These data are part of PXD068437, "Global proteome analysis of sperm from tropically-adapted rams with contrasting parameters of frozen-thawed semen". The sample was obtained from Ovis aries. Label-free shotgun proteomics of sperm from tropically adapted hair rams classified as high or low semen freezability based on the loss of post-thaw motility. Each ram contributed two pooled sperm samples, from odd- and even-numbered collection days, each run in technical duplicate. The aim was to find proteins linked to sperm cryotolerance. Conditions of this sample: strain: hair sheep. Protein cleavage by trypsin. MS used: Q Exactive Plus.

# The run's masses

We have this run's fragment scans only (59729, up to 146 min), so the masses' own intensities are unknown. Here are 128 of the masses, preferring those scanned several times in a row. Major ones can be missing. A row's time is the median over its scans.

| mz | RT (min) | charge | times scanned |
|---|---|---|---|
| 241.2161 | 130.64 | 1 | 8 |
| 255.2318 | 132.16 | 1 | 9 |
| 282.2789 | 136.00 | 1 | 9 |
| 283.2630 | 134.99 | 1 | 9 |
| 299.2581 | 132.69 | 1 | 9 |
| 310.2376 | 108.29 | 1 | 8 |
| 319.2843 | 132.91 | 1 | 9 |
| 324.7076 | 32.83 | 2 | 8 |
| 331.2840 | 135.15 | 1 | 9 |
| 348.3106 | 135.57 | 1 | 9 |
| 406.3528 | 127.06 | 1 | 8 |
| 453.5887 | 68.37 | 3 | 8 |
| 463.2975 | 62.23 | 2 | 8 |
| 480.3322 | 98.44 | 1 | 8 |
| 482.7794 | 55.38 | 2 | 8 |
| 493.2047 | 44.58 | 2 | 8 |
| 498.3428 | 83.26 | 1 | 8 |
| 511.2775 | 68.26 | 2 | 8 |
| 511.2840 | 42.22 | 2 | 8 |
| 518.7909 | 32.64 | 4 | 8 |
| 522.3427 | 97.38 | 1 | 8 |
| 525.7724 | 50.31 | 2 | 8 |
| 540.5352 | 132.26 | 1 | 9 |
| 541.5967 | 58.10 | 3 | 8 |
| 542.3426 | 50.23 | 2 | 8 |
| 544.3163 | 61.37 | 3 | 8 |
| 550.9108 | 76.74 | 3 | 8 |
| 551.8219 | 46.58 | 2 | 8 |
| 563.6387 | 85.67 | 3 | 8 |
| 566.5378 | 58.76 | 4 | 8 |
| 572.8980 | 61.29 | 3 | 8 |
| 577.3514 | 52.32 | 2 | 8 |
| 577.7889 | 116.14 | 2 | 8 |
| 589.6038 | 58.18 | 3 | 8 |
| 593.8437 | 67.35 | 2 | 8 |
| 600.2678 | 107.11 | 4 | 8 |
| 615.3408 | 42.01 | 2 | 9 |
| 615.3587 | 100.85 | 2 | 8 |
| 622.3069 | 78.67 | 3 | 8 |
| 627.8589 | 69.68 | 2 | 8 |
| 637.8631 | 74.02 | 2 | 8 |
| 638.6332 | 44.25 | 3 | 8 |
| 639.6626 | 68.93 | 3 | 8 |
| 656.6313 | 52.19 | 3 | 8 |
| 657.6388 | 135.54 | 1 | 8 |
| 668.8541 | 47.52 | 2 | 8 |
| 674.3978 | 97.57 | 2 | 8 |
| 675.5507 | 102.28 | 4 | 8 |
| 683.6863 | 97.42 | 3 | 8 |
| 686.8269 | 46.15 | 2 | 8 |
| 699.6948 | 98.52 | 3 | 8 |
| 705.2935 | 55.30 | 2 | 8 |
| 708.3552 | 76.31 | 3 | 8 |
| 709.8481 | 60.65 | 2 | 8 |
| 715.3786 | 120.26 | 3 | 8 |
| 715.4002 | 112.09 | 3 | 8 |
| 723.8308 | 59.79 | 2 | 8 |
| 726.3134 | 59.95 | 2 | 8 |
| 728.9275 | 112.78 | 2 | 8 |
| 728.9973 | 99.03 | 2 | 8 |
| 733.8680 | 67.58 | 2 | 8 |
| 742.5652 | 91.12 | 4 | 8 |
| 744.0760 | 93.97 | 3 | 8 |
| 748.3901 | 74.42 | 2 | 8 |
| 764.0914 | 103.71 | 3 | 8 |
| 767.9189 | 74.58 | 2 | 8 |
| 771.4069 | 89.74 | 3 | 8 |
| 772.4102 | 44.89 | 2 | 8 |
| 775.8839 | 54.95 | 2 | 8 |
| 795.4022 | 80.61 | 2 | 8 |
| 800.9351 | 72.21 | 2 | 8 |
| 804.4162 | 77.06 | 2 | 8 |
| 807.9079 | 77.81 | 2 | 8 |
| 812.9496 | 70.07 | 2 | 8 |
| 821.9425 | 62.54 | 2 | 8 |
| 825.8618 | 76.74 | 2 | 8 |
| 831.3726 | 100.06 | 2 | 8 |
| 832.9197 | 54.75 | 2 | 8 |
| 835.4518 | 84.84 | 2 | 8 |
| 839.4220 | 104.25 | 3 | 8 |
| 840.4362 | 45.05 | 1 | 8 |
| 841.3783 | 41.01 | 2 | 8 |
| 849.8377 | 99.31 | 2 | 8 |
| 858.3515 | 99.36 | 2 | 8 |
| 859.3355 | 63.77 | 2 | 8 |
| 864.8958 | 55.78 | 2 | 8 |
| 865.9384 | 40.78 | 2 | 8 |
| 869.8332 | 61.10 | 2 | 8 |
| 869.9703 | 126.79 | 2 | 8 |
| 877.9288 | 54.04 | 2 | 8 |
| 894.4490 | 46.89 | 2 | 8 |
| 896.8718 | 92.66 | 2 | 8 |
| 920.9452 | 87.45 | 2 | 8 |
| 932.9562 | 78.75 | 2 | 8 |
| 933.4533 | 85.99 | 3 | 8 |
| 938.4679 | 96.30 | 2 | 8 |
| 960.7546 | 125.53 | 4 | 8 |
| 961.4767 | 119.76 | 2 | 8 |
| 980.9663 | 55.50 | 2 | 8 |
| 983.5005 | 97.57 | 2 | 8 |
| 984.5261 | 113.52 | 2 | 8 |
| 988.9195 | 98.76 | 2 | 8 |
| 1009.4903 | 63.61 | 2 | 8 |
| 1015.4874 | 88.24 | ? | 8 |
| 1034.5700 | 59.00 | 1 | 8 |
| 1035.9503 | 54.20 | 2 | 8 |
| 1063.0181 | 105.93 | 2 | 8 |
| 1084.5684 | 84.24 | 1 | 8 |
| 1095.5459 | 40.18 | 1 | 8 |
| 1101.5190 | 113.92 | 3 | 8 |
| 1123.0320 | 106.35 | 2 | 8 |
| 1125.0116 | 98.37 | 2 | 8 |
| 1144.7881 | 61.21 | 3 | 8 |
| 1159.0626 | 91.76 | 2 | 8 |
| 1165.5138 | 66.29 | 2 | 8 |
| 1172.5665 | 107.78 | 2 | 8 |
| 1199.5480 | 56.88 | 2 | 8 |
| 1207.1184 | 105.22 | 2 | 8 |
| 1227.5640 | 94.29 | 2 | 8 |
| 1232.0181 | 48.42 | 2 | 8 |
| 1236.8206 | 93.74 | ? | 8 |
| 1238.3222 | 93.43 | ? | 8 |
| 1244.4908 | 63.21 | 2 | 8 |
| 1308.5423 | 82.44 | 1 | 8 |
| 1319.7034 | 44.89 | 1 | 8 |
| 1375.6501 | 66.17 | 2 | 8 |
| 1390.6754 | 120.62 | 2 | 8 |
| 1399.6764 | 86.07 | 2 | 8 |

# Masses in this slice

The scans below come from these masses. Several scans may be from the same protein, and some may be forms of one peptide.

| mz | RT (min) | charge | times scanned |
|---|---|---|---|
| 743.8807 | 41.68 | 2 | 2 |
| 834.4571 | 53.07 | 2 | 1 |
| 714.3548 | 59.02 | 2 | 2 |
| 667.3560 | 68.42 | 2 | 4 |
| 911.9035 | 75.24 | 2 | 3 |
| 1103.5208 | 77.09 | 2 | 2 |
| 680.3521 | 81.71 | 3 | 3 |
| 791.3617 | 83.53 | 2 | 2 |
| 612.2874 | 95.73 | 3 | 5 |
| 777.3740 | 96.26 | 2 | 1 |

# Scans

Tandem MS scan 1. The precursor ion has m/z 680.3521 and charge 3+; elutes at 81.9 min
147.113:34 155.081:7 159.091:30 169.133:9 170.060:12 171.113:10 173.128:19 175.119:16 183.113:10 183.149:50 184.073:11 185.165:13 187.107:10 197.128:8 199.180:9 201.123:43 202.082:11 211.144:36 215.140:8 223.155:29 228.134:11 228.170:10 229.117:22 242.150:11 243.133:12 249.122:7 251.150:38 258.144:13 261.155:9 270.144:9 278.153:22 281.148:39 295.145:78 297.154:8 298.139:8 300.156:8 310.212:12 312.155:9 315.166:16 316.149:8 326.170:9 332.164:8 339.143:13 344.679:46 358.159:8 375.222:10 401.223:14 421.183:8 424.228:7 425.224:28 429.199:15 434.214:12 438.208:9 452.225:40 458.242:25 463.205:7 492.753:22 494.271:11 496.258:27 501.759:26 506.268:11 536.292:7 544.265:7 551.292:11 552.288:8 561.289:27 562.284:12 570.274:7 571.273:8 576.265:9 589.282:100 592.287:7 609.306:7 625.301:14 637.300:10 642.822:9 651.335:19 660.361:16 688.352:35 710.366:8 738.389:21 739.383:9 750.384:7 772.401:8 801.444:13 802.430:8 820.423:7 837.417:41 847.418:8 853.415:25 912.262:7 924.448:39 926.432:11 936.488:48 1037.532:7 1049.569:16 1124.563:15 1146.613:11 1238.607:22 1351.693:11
Proposed peptide: HLSNHVINSLADLEAFMK (0.99)
Explained peaks: 147.113 -> y1+; 173.128 -> internal-LS-CO; 183.113 -> internal-LS-H2O; 184.073 -> internal-SN-H2O; 201.123 -> internal-LS; 202.082 -> internal-SN; 215.140 -> internal-LE-CO; 223.155 -> a2+; 228.134 -> internal-IN; 229.117 -> internal-DL; 243.133 -> internal-LE; 251.150 -> b2+; 278.153 -> y2+; 295.145 -> b5++; 297.154 -> internal-LSN-H2O; 300.156 -> internal-LAD; 315.166 -> internal-LSN; 339.143 -> internal-SNH; 344.679 -> b6++; 358.159 -> internal-DLE; 401.223 -> b7++; 424.228 -> a4+; 425.224 -> y3+; 429.199 -> internal-ADLE; 434.214 -> b4-H2O+; 438.208 -> internal-SNHV; 452.225 -> b4+; 458.242 -> b8++; 492.753 -> b9-H2O++; 496.258 -> y4+; 501.759 -> b9++; 561.289 -> a5+; 571.273 -> b5-H2O+; 589.282 -> b5+; 625.301 -> y5+; 642.822 -> b12-NH3++; 651.335 -> b12++; 660.361 -> a6+; 688.352 -> b6+; 738.389 -> y6+; 772.401 -> b14++; 801.444 -> b7+; 853.415 -> y7+; 924.448 -> y8+; 1037.532 -> y9+; 1124.563 -> y10+; 1238.607 -> y11+; 1351.693 -> y12+

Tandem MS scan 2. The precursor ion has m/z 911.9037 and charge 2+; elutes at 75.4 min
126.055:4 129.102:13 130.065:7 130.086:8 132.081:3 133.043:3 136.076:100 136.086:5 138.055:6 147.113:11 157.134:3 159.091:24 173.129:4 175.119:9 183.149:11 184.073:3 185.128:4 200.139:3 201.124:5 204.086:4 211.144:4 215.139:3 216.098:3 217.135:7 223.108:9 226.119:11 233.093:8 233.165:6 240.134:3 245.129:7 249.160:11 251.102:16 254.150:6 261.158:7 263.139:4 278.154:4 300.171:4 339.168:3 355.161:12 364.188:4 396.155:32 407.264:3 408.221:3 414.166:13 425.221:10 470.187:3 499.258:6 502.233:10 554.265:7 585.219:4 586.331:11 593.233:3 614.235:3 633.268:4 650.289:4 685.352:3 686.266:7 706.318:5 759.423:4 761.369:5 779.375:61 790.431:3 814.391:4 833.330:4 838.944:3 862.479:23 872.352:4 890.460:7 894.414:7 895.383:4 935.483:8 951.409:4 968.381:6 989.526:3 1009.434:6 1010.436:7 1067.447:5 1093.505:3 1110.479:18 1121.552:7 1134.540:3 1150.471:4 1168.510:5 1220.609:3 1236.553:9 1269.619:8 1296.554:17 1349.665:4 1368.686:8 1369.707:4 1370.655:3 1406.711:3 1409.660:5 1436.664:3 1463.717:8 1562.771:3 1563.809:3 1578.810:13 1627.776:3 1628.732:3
Proposed peptide: YSYLWTDDPQEFMK (0.99)
Explained peaks: 129.102 -> y1-H2O+; 130.086 -> y1-NH3+; 136.076 -> immonium Y; 147.113 -> y1+; 159.091 -> immonium W; 223.108 -> a2+; 226.119 -> internal-PQ; 233.093 -> b2-H2O+; 251.102 -> b2+; 278.154 -> y2+; 300.171 -> internal-LW; 355.161 -> internal-PQE; 364.188 -> internal-SYL; 396.155 -> b3-H2O+; 414.166 -> b3+; 425.221 -> y3+; 470.187 -> internal-DPQE; 502.233 -> internal-PQEF; 554.265 -> y4+; 633.268 -> internal-PQEFM; 761.369 -> y6-H2O+; 779.375 -> y6+; 814.391 -> b6+; 894.414 -> y7+; 1009.434 -> y8+; 1010.436 -> y8+ M+1; 1110.479 -> y9+; 1296.554 -> y10+; 1409.660 -> y11+

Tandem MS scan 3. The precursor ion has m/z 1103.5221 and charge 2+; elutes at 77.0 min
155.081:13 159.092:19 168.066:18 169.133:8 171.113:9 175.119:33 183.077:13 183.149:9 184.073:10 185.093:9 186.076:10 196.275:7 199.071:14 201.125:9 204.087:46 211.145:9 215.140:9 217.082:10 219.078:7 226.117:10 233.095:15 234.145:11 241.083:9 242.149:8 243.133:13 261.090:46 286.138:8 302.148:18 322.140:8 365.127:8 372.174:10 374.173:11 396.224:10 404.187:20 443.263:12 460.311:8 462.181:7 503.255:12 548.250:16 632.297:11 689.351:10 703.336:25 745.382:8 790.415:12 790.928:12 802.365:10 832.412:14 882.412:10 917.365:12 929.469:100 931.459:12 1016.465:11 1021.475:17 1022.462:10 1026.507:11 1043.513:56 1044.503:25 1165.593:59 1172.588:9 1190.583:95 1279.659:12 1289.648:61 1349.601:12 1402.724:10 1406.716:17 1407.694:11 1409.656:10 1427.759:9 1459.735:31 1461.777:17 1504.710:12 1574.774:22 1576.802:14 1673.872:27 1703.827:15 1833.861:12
Proposed peptide: MELEEDGLVFNPSLEVGGDR (0.99)
Explained peaks: 171.113 -> internal-GL; 175.119 -> y1+; 185.093 -> internal-PS; 201.125 -> internal-SL; 215.140 -> internal-EL-CO; 233.095 -> a2+; 243.133 -> internal-EL; 261.090 -> b2+; 286.138 -> internal-DGL; 372.174 -> internal-ELE; 374.173 -> b3+; 404.187 -> y4+; 503.255 -> y5+; 632.297 -> y6+; 745.382 -> y7+; 832.412 -> y8+; 929.469 -> y9+; 1016.465 -> b9+; 1043.513 -> y10+; 1190.583 -> y11+; 1289.648 -> y12+; 1402.724 -> y13+; 1459.735 -> y14+; 1574.774 -> y15+; 1703.827 -> y16+

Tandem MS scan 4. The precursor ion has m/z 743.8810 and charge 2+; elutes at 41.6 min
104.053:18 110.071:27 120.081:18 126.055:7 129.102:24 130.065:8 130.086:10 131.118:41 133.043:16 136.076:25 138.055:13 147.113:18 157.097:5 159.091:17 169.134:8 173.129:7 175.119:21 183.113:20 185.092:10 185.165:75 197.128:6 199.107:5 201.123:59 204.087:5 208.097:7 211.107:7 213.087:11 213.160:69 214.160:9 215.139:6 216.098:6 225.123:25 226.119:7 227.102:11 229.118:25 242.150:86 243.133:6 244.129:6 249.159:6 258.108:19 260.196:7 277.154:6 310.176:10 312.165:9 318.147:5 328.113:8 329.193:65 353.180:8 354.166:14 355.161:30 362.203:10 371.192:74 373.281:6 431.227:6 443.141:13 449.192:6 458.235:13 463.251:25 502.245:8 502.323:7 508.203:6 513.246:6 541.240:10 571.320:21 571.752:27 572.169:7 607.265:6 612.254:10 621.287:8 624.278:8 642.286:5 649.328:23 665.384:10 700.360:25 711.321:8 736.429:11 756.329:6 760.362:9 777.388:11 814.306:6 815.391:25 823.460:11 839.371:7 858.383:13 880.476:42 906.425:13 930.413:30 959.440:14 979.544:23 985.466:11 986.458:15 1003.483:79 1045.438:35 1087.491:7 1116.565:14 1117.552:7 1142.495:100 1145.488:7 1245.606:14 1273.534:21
Proposed peptide: LQELPEQWTNTK (0.99)
Explained peaks: 129.102 -> y1-H2O+; 130.086 -> y1-NH3+; 147.113 -> y1+; 159.091 -> immonium W; 225.123 -> b2-NH3+; 242.150 -> b2+; 353.180 -> b3-H2O+; 354.166 -> b3-NH3+; 355.161 -> internal-PEQ; 362.203 -> y3+; 371.192 -> b3+; 463.251 -> y4+; 502.245 -> y8++; 541.240 -> internal-PEQW; 642.286 -> internal-PEQWT; 649.328 -> y5+; 756.329 -> internal-PEQWTN; 760.362 -> y6-NH3+; 777.388 -> y6+; 906.425 -> y7+; 985.466 -> y8-H2O+; 986.458 -> y8-NH3+; 1003.483 -> y8+; 1116.565 -> y9+; 1245.606 -> y10+
Likely co-fragmented peptide: IVMPDDDELEPGR, charge 2, m/z 743.35; its peaks: 175.119 -> y1+; 213.160 -> b2+; 329.193 -> y3+; 458.235 -> y4+; 571.320 -> y5+; 700.360 -> y6+; 815.391 -> y7+; 930.413 -> y8+; 1045.438 -> y9+; 1142.495 -> y10+; 1273.534 -> y11+

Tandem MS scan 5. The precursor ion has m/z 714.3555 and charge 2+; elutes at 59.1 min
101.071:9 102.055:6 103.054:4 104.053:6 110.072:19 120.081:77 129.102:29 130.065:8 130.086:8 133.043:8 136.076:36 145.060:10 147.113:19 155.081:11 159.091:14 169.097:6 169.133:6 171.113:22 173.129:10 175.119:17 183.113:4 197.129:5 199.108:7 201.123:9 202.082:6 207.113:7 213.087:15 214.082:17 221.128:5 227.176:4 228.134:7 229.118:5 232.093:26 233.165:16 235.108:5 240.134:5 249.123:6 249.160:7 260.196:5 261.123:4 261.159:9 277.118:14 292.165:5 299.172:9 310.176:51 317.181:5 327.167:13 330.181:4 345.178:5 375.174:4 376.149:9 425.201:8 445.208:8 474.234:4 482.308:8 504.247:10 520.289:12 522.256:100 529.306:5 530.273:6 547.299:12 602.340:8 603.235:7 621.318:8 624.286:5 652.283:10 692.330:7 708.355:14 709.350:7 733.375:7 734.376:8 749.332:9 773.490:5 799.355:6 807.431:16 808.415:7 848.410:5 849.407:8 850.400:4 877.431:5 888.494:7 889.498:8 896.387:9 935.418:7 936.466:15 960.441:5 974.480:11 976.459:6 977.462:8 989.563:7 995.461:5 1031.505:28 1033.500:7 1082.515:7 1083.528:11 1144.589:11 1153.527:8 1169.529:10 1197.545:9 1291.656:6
Proposed peptide: SGSLFEVSVPDYK (0.99)
Explained peaks: 102.055 -> immonium E; 120.081 -> immonium F; 129.102 -> y1-H2O+; 130.086 -> y1-NH3+; 136.076 -> immonium Y; 145.060 -> b2+; 147.113 -> y1+; 214.082 -> b3-H2O+; 232.093 -> b3+; 292.165 -> y2-H2O+; 310.176 -> y2+; 317.181 -> a4+; 327.167 -> b4-H2O+; 345.178 -> b4+; 376.149 -> internal-PDY; 425.201 -> y3+; 474.234 -> b5-H2O+; 504.247 -> y4-H2O+; 522.256 -> y4+; 621.318 -> y5+; 708.355 -> y6+; 807.431 -> y7+; 936.466 -> y8+; 1083.528 -> y9+

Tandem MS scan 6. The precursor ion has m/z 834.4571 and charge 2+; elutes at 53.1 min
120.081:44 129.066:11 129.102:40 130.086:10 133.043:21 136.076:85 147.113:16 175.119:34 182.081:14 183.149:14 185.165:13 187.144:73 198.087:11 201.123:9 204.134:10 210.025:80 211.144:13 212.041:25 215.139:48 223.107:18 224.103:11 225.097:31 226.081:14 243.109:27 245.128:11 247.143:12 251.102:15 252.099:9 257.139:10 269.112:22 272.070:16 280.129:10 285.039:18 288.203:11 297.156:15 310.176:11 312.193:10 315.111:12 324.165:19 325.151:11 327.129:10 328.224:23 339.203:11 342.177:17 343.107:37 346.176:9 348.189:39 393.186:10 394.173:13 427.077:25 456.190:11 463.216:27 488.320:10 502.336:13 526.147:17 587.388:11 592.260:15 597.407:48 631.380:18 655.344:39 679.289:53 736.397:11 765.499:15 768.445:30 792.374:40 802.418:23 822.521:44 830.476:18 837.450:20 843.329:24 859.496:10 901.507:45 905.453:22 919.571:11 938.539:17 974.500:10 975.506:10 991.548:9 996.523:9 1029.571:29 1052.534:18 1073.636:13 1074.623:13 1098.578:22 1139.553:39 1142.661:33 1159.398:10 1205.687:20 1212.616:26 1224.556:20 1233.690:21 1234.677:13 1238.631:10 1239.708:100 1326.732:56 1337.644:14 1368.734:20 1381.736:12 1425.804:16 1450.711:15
Proposed peptide: QNVSPLQANEVSILR (0.99)
Explained peaks: 175.119 -> y1+; 225.097 -> b2-H2O+; 226.081 -> b2-NH3+; 243.109 -> b2+; 288.203 -> y2+; 324.165 -> b3-H2O+; 325.151 -> b3-NH3+; 339.203 -> internal-PLQ; 342.177 -> b3+; 488.320 -> y4+; 587.388 -> y5+; 830.476 -> y7+; 901.507 -> y8+; 1029.571 -> y9+; 1142.661 -> y10+; 1239.708 -> y11+; 1326.732 -> y12+; 1425.804 -> y13+

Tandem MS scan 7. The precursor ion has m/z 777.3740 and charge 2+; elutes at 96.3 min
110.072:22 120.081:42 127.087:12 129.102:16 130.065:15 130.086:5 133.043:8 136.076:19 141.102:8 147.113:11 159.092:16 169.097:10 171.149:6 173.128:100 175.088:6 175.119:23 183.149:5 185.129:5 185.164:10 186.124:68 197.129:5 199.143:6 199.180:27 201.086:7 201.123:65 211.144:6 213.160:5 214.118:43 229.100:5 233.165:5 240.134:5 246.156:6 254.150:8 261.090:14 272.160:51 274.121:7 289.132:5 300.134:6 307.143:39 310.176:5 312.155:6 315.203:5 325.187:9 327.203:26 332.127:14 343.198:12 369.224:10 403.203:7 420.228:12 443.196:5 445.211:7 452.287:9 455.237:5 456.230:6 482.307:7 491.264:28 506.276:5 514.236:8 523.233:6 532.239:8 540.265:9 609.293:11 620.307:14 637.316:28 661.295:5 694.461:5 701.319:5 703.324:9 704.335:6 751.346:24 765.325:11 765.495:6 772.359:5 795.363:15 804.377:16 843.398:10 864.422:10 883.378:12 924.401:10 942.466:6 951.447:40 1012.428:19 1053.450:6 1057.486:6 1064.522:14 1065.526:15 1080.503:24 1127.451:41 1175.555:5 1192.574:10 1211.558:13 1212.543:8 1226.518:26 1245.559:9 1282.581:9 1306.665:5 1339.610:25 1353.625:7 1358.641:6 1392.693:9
Proposed peptide: SIAAMESIMEALC[+57.0215]K (0.99)
Explained peaks: 129.102 -> y1-H2O+; 130.086 -> y1-NH3+; 133.043 -> immonium C(cam); 147.113 -> y1+; 173.128 -> a2+; 201.123 -> b2+; 254.150 -> b3-H2O+; 272.160 -> b3+; 274.121 -> internal-AAM; 289.132 -> y2-H2O+; 307.143 -> y2+; 315.203 -> a4+; 325.187 -> b4-H2O+; 332.127 -> internal-AME; 343.198 -> b4+; 403.203 -> y3-NH3+; 420.228 -> y3+; 445.211 -> internal-IMEA; 456.230 -> b5-H2O+; 491.264 -> y4+; 532.239 -> y9-NH3++; 620.307 -> y5+; 751.346 -> y6+; 1080.503 -> y9+; 1282.581 -> y11+; 1353.625 -> y12+
Likely co-fragmented peptide: NVLVDEMDMMLSR, charge 2, m/z 776.86; its peaks: 175.119 -> y1+; 214.118 -> b2+; 327.203 -> b3+; 506.276 -> y4+; 637.316 -> y5+; 883.378 -> y7+; 1012.428 -> y8+; 1127.451 -> y9+; 1226.518 -> y10+; 1339.610 -> y11+

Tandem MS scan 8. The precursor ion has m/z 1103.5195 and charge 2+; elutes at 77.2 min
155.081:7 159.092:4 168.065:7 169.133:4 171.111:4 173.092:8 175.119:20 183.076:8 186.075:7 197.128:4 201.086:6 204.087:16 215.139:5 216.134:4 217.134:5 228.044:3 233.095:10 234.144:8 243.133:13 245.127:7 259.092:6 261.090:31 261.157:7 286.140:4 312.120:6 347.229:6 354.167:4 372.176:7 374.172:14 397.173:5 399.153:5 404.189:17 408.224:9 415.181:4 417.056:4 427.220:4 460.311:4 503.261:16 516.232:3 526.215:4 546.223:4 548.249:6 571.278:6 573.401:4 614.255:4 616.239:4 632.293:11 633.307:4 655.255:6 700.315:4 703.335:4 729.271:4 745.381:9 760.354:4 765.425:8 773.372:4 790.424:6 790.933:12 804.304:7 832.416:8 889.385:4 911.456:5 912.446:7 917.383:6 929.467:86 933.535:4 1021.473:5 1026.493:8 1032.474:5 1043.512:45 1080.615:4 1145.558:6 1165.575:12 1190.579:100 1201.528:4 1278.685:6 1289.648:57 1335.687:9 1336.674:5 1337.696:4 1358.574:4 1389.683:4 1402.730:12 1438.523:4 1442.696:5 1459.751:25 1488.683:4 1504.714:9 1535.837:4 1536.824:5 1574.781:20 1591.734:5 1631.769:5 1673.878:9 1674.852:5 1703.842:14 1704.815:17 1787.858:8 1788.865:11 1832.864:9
The same precursor as scan 3 and at about the same time. Shared peaks include scan 3's y8+, y9+, y10+, y11+, y12+, y13+, y14+ and y15+.
Proposed peptide: MELEEDGLVFNPSLEVGGDR (0.99)
Explained peaks: 171.111 -> internal-GL; 175.119 -> y1+; 215.139 -> internal-EL-CO; 233.095 -> a2+; 243.133 -> internal-EL; 259.092 -> internal-EE; 261.090 -> b2+; 286.140 -> internal-DGL; 354.167 -> internal-ELE-H2O; 372.176 -> internal-ELE; 374.172 -> b3+; 404.189 -> y4+; 415.181 -> internal-EDGL; 427.220 -> internal-PSLE; 503.261 -> y5+; 632.293 -> y6+; 729.271 -> b6-H2O+; 745.381 -> y7+; 804.304 -> b7+; 832.416 -> y8+; 911.456 -> y9-H2O+; 912.446 -> y9-NH3+; 917.383 -> b8+; 929.467 -> y9+; 1026.493 -> y10-NH3+; 1043.512 -> y10+; 1190.579 -> y11+; 1289.648 -> y12+; 1402.730 -> y13+; 1459.751 -> y14+; 1574.781 -> y15+; 1832.864 -> y17+

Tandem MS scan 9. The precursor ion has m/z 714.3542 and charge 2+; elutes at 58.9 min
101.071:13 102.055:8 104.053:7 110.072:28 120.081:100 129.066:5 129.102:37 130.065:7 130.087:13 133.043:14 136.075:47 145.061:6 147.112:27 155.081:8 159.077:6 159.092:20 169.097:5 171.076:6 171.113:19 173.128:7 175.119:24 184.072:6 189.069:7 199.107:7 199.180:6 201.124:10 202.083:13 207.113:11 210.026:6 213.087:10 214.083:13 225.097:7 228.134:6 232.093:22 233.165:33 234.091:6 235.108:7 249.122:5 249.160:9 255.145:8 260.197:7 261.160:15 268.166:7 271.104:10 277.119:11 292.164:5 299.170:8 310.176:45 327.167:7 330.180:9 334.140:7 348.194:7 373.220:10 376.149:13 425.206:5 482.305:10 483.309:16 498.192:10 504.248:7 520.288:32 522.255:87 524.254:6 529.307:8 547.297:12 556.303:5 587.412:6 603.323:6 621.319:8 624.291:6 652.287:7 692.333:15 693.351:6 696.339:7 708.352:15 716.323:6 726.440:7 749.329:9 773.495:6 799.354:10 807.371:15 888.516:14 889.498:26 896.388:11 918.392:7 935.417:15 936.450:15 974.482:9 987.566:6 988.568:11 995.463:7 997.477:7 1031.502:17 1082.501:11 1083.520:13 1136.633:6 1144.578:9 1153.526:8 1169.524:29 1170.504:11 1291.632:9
The same precursor as scan 5 and at about the same time. The peaks in common include that scan's y1+, y2+, y3+, y4+, y5+, y6+, y8+ and y9+.
Proposed peptide: SGSLFEVSVPDYK (0.99)
Explained peaks: 102.055 -> immonium E; 120.081 -> immonium F; 129.102 -> y1-H2O+; 130.087 -> y1-NH3+; 136.075 -> immonium Y; 145.061 -> b2+; 147.112 -> y1+; 214.083 -> b3-H2O+; 232.093 -> b3+; 292.164 -> y2-H2O+; 310.176 -> y2+; 327.167 -> b4-H2O+; 330.180 -> internal-SLF-H2O; 348.194 -> internal-SLF; 376.149 -> internal-PDY; 425.206 -> y3+; 504.248 -> y4-H2O+; 522.255 -> y4+; 603.323 -> y5-H2O+; 621.319 -> y5+; 708.352 -> y6+; 936.450 -> y8+; 1083.520 -> y9+

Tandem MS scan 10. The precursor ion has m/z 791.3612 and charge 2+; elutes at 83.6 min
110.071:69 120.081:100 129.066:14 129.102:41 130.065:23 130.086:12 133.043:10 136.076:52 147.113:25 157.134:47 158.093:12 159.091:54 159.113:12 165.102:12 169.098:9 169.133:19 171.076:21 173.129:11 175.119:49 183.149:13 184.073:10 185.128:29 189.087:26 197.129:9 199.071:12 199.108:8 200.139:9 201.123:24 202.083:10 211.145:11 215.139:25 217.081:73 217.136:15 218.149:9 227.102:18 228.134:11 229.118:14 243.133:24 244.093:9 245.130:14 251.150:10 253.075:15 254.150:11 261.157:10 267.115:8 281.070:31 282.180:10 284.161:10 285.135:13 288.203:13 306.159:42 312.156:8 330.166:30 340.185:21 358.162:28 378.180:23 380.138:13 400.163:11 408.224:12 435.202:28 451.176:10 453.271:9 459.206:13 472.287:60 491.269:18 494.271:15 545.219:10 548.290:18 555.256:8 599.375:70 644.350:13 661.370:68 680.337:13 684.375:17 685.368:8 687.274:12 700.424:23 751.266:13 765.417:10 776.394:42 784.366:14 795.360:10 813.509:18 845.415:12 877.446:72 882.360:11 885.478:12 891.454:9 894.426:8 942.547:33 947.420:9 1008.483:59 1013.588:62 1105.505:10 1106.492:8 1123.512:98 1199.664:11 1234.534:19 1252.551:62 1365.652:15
Proposed peptide: TDLEDMTDLIEMR (0.99)
Explained peaks: 158.093 -> y1-NH3+; 175.119 -> y1+; 189.087 -> a2+; 199.071 -> b2-H2O+; 217.081 -> b2+; 306.159 -> y2+; 312.156 -> b3-H2O+; 330.166 -> b3+; 358.162 -> internal-DLE; 435.202 -> y3+; 459.206 -> b4+; 548.290 -> y4+; 661.370 -> y5+; 776.394 -> y6+; 877.446 -> y7+; 1008.483 -> y8+; 1105.505 -> y9-H2O+; 1106.492 -> y9-NH3+; 1123.512 -> y9+; 1234.534 -> y10-H2O+; 1252.551 -> y10+

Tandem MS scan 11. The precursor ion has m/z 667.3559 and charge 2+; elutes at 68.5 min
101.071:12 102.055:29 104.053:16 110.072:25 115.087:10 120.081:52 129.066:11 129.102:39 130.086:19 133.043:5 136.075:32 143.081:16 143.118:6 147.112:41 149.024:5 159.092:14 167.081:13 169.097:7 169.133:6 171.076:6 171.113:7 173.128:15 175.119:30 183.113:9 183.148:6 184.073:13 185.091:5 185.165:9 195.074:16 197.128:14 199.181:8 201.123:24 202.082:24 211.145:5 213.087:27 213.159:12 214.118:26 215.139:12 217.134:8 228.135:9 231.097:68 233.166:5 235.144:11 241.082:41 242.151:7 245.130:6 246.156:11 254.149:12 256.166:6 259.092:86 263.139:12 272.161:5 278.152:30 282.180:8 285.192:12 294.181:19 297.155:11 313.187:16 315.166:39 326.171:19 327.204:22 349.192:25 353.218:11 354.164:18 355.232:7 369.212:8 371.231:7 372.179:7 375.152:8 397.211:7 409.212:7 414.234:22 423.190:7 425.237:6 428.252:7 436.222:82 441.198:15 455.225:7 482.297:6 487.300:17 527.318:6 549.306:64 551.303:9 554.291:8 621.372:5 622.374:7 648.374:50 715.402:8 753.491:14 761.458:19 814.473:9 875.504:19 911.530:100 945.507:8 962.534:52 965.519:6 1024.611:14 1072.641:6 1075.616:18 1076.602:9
Proposed peptide: EEISNLVISAMK (0.99)
Explained peaks: 102.055 -> a1+; 104.053 -> immonium M; 129.102 -> y1-H2O+; 130.086 -> y1-NH3+; 147.112 -> y1+; 231.097 -> a2+; 241.082 -> b2-H2O+; 254.149 -> internal-ISA-H2O; 259.092 -> b2+; 272.161 -> internal-ISA; 278.152 -> y2+; 297.155 -> internal-ISN-H2O; 315.166 -> internal-ISN; 327.204 -> internal-NLV; 349.192 -> y3+; 354.164 -> b3-H2O+; 371.231 -> internal-VISA; 372.179 -> b3+; 414.234 -> internal-SNLV; 428.252 -> internal-ISNL; 436.222 -> y4+; 441.198 -> b4-H2O+; 549.306 -> y5+; 648.374 -> y6+; 761.458 -> y7+; 875.504 -> y8+; 945.507 -> y9-NH3+; 962.534 -> y9+; 1075.616 -> y10+

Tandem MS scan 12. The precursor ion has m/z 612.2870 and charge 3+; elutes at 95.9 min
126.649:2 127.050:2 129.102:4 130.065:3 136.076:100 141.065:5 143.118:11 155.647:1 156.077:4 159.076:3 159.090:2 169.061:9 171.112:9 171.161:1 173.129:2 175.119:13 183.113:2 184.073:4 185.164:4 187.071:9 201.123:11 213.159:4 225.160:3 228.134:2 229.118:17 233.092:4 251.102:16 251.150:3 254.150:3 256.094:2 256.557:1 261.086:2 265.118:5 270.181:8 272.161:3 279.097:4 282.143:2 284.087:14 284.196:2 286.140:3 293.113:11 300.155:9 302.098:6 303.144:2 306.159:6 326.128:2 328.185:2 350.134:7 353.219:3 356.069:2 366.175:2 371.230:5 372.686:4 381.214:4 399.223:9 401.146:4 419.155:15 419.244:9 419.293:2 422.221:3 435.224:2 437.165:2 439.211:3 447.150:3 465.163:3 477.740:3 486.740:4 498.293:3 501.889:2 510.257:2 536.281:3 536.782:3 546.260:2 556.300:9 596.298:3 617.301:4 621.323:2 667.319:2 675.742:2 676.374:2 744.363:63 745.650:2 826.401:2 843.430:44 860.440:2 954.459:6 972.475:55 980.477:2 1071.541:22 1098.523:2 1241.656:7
Proposed peptide: EGDYEGLVEVMGHLMR (0.99)
Explained peaks: 136.076 -> immonium Y; 143.118 -> internal-GL-CO; 159.076 -> a2+; 169.061 -> b2-H2O+; 171.112 -> internal-GL; 175.119 -> y1+; 185.164 -> internal-LV-CO; 187.071 -> b2+; 201.123 -> internal-VE-CO; 213.159 -> internal-LV; 229.118 -> internal-VE; 251.102 -> internal-DY-CO; 251.150 -> internal-HL; 265.118 -> internal-YE-CO; 270.181 -> internal-GLV; 279.097 -> internal-DY; 282.143 -> internal-EGL-H2O; 284.087 -> b3-H2O+; 293.113 -> internal-YE; 300.155 -> internal-EGL; 302.098 -> b3+; 306.159 -> y2+; 326.128 -> internal-MGH; 328.185 -> internal-VEV; 350.134 -> internal-YEG; 372.686 -> y6++; 399.223 -> internal-EGLV; 419.244 -> y3+; 422.221 -> y7++; 437.165 -> a4+; 439.211 -> internal-MGHL; 447.150 -> b4-H2O+; 465.163 -> b4+; 477.740 -> y8-H2O++; 486.740 -> y8++; 536.281 -> y9++; 536.782 -> y9++ M+1; 556.300 -> y4+; 596.298 -> y5-NH3+; 621.323 -> y11++; 744.363 -> y6+; 826.401 -> y7-NH3+; 843.430 -> y7+; 954.459 -> y8-H2O+; 972.475 -> y8+; 1071.541 -> y9+; 1241.656 -> y11+

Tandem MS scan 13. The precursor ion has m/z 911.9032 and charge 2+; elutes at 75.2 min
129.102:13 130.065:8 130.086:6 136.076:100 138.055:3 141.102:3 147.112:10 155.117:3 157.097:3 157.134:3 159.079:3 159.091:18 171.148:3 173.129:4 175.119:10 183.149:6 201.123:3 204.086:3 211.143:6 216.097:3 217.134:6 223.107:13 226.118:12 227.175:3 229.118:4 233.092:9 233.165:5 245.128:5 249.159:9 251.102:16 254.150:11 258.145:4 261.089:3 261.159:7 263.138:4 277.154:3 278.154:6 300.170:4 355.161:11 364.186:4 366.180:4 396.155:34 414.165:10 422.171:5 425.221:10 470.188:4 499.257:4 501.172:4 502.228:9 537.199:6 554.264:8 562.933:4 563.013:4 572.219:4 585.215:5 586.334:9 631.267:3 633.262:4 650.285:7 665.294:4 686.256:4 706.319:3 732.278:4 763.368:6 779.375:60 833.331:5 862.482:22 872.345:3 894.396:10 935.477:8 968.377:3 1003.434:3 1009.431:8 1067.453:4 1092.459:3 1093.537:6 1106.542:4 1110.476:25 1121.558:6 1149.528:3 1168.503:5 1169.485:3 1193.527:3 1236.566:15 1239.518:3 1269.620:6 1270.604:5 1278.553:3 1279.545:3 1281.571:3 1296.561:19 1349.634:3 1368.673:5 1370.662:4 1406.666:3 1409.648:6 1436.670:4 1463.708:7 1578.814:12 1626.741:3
The same precursor as scan 2 and at about the same time. Shared peaks include that scan's y3+, y4+, y6+, y7+, y8+, y9+, y10+ and y11+.
Proposed peptide: YSYLWTDDPQEFMK (0.99)
Explained peaks: 129.102 -> y1-H2O+; 130.086 -> y1-NH3+; 136.076 -> immonium Y; 147.112 -> y1+; 159.091 -> immonium W; 223.107 -> a2+; 226.118 -> internal-PQ; 233.092 -> b2-H2O+; 249.159 -> internal-YL-CO; 251.102 -> b2+; 277.154 -> internal-YL; 278.154 -> y2+; 300.170 -> internal-LW; 355.161 -> internal-PQE; 364.186 -> internal-SYL; 396.155 -> b3-H2O+; 414.165 -> b3+; 425.221 -> y3+; 470.188 -> internal-DPQE; 502.228 -> internal-PQEF; 554.264 -> y4+; 665.294 -> y5-NH3+; 779.375 -> y6+; 894.396 -> y7+; 1009.431 -> y8+; 1092.459 -> y9-H2O+; 1110.476 -> y9+; 1278.553 -> y10-H2O+; 1279.545 -> y10-H2O+ M+1; 1296.561 -> y10+; 1409.648 -> y11+
Likely co-fragmented peptide: GTLLSLSEQELLDC[+57.0215]DK, charge 2, m/z 910.95; its peaks: 422.171 -> y3+; 537.199 -> y4+; 650.285 -> y5+; 763.368 -> y6+

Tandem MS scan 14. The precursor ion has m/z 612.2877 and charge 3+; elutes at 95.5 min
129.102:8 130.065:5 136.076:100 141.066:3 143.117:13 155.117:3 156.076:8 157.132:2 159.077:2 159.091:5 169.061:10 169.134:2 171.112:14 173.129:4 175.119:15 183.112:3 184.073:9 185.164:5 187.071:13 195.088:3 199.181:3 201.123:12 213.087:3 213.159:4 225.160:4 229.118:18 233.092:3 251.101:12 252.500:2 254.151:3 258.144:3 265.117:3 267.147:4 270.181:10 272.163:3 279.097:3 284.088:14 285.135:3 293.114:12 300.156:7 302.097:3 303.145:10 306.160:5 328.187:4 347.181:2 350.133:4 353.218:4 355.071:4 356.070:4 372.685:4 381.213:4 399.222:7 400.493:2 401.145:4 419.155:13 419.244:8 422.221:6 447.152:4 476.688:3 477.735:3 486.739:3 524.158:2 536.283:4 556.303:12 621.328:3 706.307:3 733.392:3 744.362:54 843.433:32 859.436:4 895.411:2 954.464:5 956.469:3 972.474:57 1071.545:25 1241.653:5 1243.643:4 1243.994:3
The same precursor as scan 12 and at about the same time. The peaks in common include that scan's y6++, y7+, y7++, y8+, y8++, y9+, y11+ and y11++.
Proposed peptide: EGDYEGLVEVMGHLMR (0.99)
Explained peaks: 136.076 -> immonium Y; 143.117 -> internal-GL-CO; 159.077 -> a2+; 169.061 -> b2-H2O+; 171.112 -> internal-GL; 175.119 -> y1+; 185.164 -> internal-LV-CO; 187.071 -> b2+; 195.088 -> internal-GH; 201.123 -> internal-VE-CO; 213.159 -> internal-LV; 229.118 -> internal-VE; 251.101 -> internal-DY-CO; 265.117 -> internal-YE-CO; 270.181 -> internal-GLV; 279.097 -> internal-DY; 284.088 -> b3-H2O+; 293.114 -> internal-YE; 300.156 -> internal-EGL; 302.097 -> b3+; 306.160 -> y2+; 328.187 -> internal-VEV; 350.133 -> internal-YEG; 372.685 -> y6++; 399.222 -> internal-EGLV; 419.244 -> y3+; 422.221 -> y7++; 447.152 -> b4-H2O+; 477.735 -> y8-H2O++; 486.739 -> y8++; 556.303 -> y4+; 621.328 -> y11++; 744.362 -> y6+; 843.433 -> y7+; 954.464 -> y8-H2O+; 972.474 -> y8+; 1071.545 -> y9+; 1241.653 -> y11+

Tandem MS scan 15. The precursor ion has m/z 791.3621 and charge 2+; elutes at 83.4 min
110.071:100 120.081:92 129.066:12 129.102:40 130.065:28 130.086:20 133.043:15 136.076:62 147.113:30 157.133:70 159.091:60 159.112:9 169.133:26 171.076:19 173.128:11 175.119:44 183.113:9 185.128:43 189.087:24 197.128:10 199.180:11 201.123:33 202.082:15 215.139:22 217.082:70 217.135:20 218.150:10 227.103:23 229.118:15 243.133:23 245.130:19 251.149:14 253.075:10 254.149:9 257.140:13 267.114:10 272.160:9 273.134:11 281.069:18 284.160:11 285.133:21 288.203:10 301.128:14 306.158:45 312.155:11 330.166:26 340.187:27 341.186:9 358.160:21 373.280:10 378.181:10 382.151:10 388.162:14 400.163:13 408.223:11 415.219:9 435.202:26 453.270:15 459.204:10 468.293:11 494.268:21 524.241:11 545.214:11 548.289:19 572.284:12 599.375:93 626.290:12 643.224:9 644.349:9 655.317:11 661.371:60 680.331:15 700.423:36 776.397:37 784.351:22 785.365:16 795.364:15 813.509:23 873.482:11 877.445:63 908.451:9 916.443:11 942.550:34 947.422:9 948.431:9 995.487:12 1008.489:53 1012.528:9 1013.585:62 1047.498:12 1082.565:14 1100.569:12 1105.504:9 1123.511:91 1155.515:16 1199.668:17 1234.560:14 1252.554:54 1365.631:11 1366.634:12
The same precursor as scan 10 and at about the same time. Recurring here: scan 10's y3+, y4+, y5+, y6+, y7+, y8+, y9+ and y10+.
Proposed peptide: TDLEDMTDLIEMR (0.99)
Explained peaks: 175.119 -> y1+; 189.087 -> a2+; 217.082 -> b2+; 306.158 -> y2+; 312.155 -> b3-H2O+; 330.166 -> b3+; 358.160 -> internal-DLE; 435.202 -> y3+; 459.204 -> b4+; 548.289 -> y4+; 644.349 -> y5-NH3+; 661.371 -> y5+; 776.397 -> y6+; 877.445 -> y7+; 1008.489 -> y8+; 1105.504 -> y9-H2O+; 1123.511 -> y9+; 1252.554 -> y10+; 1365.631 -> y11+; 1366.634 -> y11+ M+1

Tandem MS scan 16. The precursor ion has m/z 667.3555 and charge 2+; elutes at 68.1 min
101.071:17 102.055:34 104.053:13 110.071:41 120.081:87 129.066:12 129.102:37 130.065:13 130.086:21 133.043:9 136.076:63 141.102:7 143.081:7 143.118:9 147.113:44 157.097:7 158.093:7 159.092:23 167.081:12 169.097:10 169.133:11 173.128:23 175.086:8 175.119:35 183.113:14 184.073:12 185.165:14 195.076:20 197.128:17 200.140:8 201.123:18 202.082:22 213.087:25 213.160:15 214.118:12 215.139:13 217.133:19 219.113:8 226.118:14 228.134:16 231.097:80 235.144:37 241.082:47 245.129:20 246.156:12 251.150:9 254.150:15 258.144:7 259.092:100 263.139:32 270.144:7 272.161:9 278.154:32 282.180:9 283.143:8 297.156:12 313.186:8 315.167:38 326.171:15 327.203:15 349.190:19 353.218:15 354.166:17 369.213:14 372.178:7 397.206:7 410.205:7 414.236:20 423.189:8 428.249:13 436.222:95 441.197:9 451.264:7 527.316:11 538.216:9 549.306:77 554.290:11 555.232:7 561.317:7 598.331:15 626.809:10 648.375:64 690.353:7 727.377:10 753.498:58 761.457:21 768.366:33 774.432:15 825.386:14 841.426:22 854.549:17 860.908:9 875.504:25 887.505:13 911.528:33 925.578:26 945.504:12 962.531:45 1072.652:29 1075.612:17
Same precursor as scan 11 and at about the same time. Recurring here: scan 11's y3+, y4+, y5+, y6+, y7+, y8+, y9+ and y10+.
Proposed peptide: EEISNLVISAMK (0.99)
Explained peaks: 102.055 -> a1+; 104.053 -> immonium M; 129.102 -> y1-H2O+; 130.086 -> y1-NH3+; 147.113 -> y1+; 231.097 -> a2+; 241.082 -> b2-H2O+; 254.150 -> internal-ISA-H2O; 259.092 -> b2+; 272.161 -> internal-ISA; 278.154 -> y2+; 297.156 -> internal-ISN-H2O; 315.167 -> internal-ISN; 327.203 -> internal-NLV; 349.190 -> y3+; 354.166 -> b3-H2O+; 372.178 -> b3+; 414.236 -> internal-SNLV; 428.249 -> internal-ISNL; 436.222 -> y4+; 441.197 -> b4-H2O+; 549.306 -> y5+; 648.375 -> y6+; 761.457 -> y7+; 875.504 -> y8+; 945.504 -> y9-NH3+; 962.531 -> y9+; 1075.612 -> y10+

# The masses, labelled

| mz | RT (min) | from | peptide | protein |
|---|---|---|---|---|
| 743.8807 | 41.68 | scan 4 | LQELPEQWTNTK | DNAH17 |
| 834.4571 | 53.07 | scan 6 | QNVSPLQANEVSILR | DNAH17 |
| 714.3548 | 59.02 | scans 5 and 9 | SGSLFEVSVPDYK | DNAH17 |
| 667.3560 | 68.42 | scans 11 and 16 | EEISNLVISAMK | DNAH17 |
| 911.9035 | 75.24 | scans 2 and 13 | YSYLWTDDPQEFMK | DNAH17 |
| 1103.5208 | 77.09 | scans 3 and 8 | MELEEDGLVFNPSLEVGGDR | DNAH17 |
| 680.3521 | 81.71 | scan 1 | HLSNHVINSLADLEAFMK | DNAH17 |
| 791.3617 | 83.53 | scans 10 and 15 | TDLEDMTDLIEMR | DNAH17 |
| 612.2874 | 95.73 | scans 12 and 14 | EGDYEGLVEVMGHLMR | DNAH17 |
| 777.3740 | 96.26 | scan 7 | SIAAMESIMEALC[+57.0215]K | DNAH17 |

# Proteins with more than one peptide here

- Scans 1, 2, 3, 4, 5, 6, 7, 8, 9, 10, 11, 12, 13, 14, 15 and 16: 10 peptides of Dynein axonemal heavy chain 17 (DNAH17, A0AC11BM36). These scans cover residues 904-923, 955-979, 991-1004, 1088-1105, 1117-1132, 1169-1180, 1188-1202 and 1242-1268 of its 4463 residues.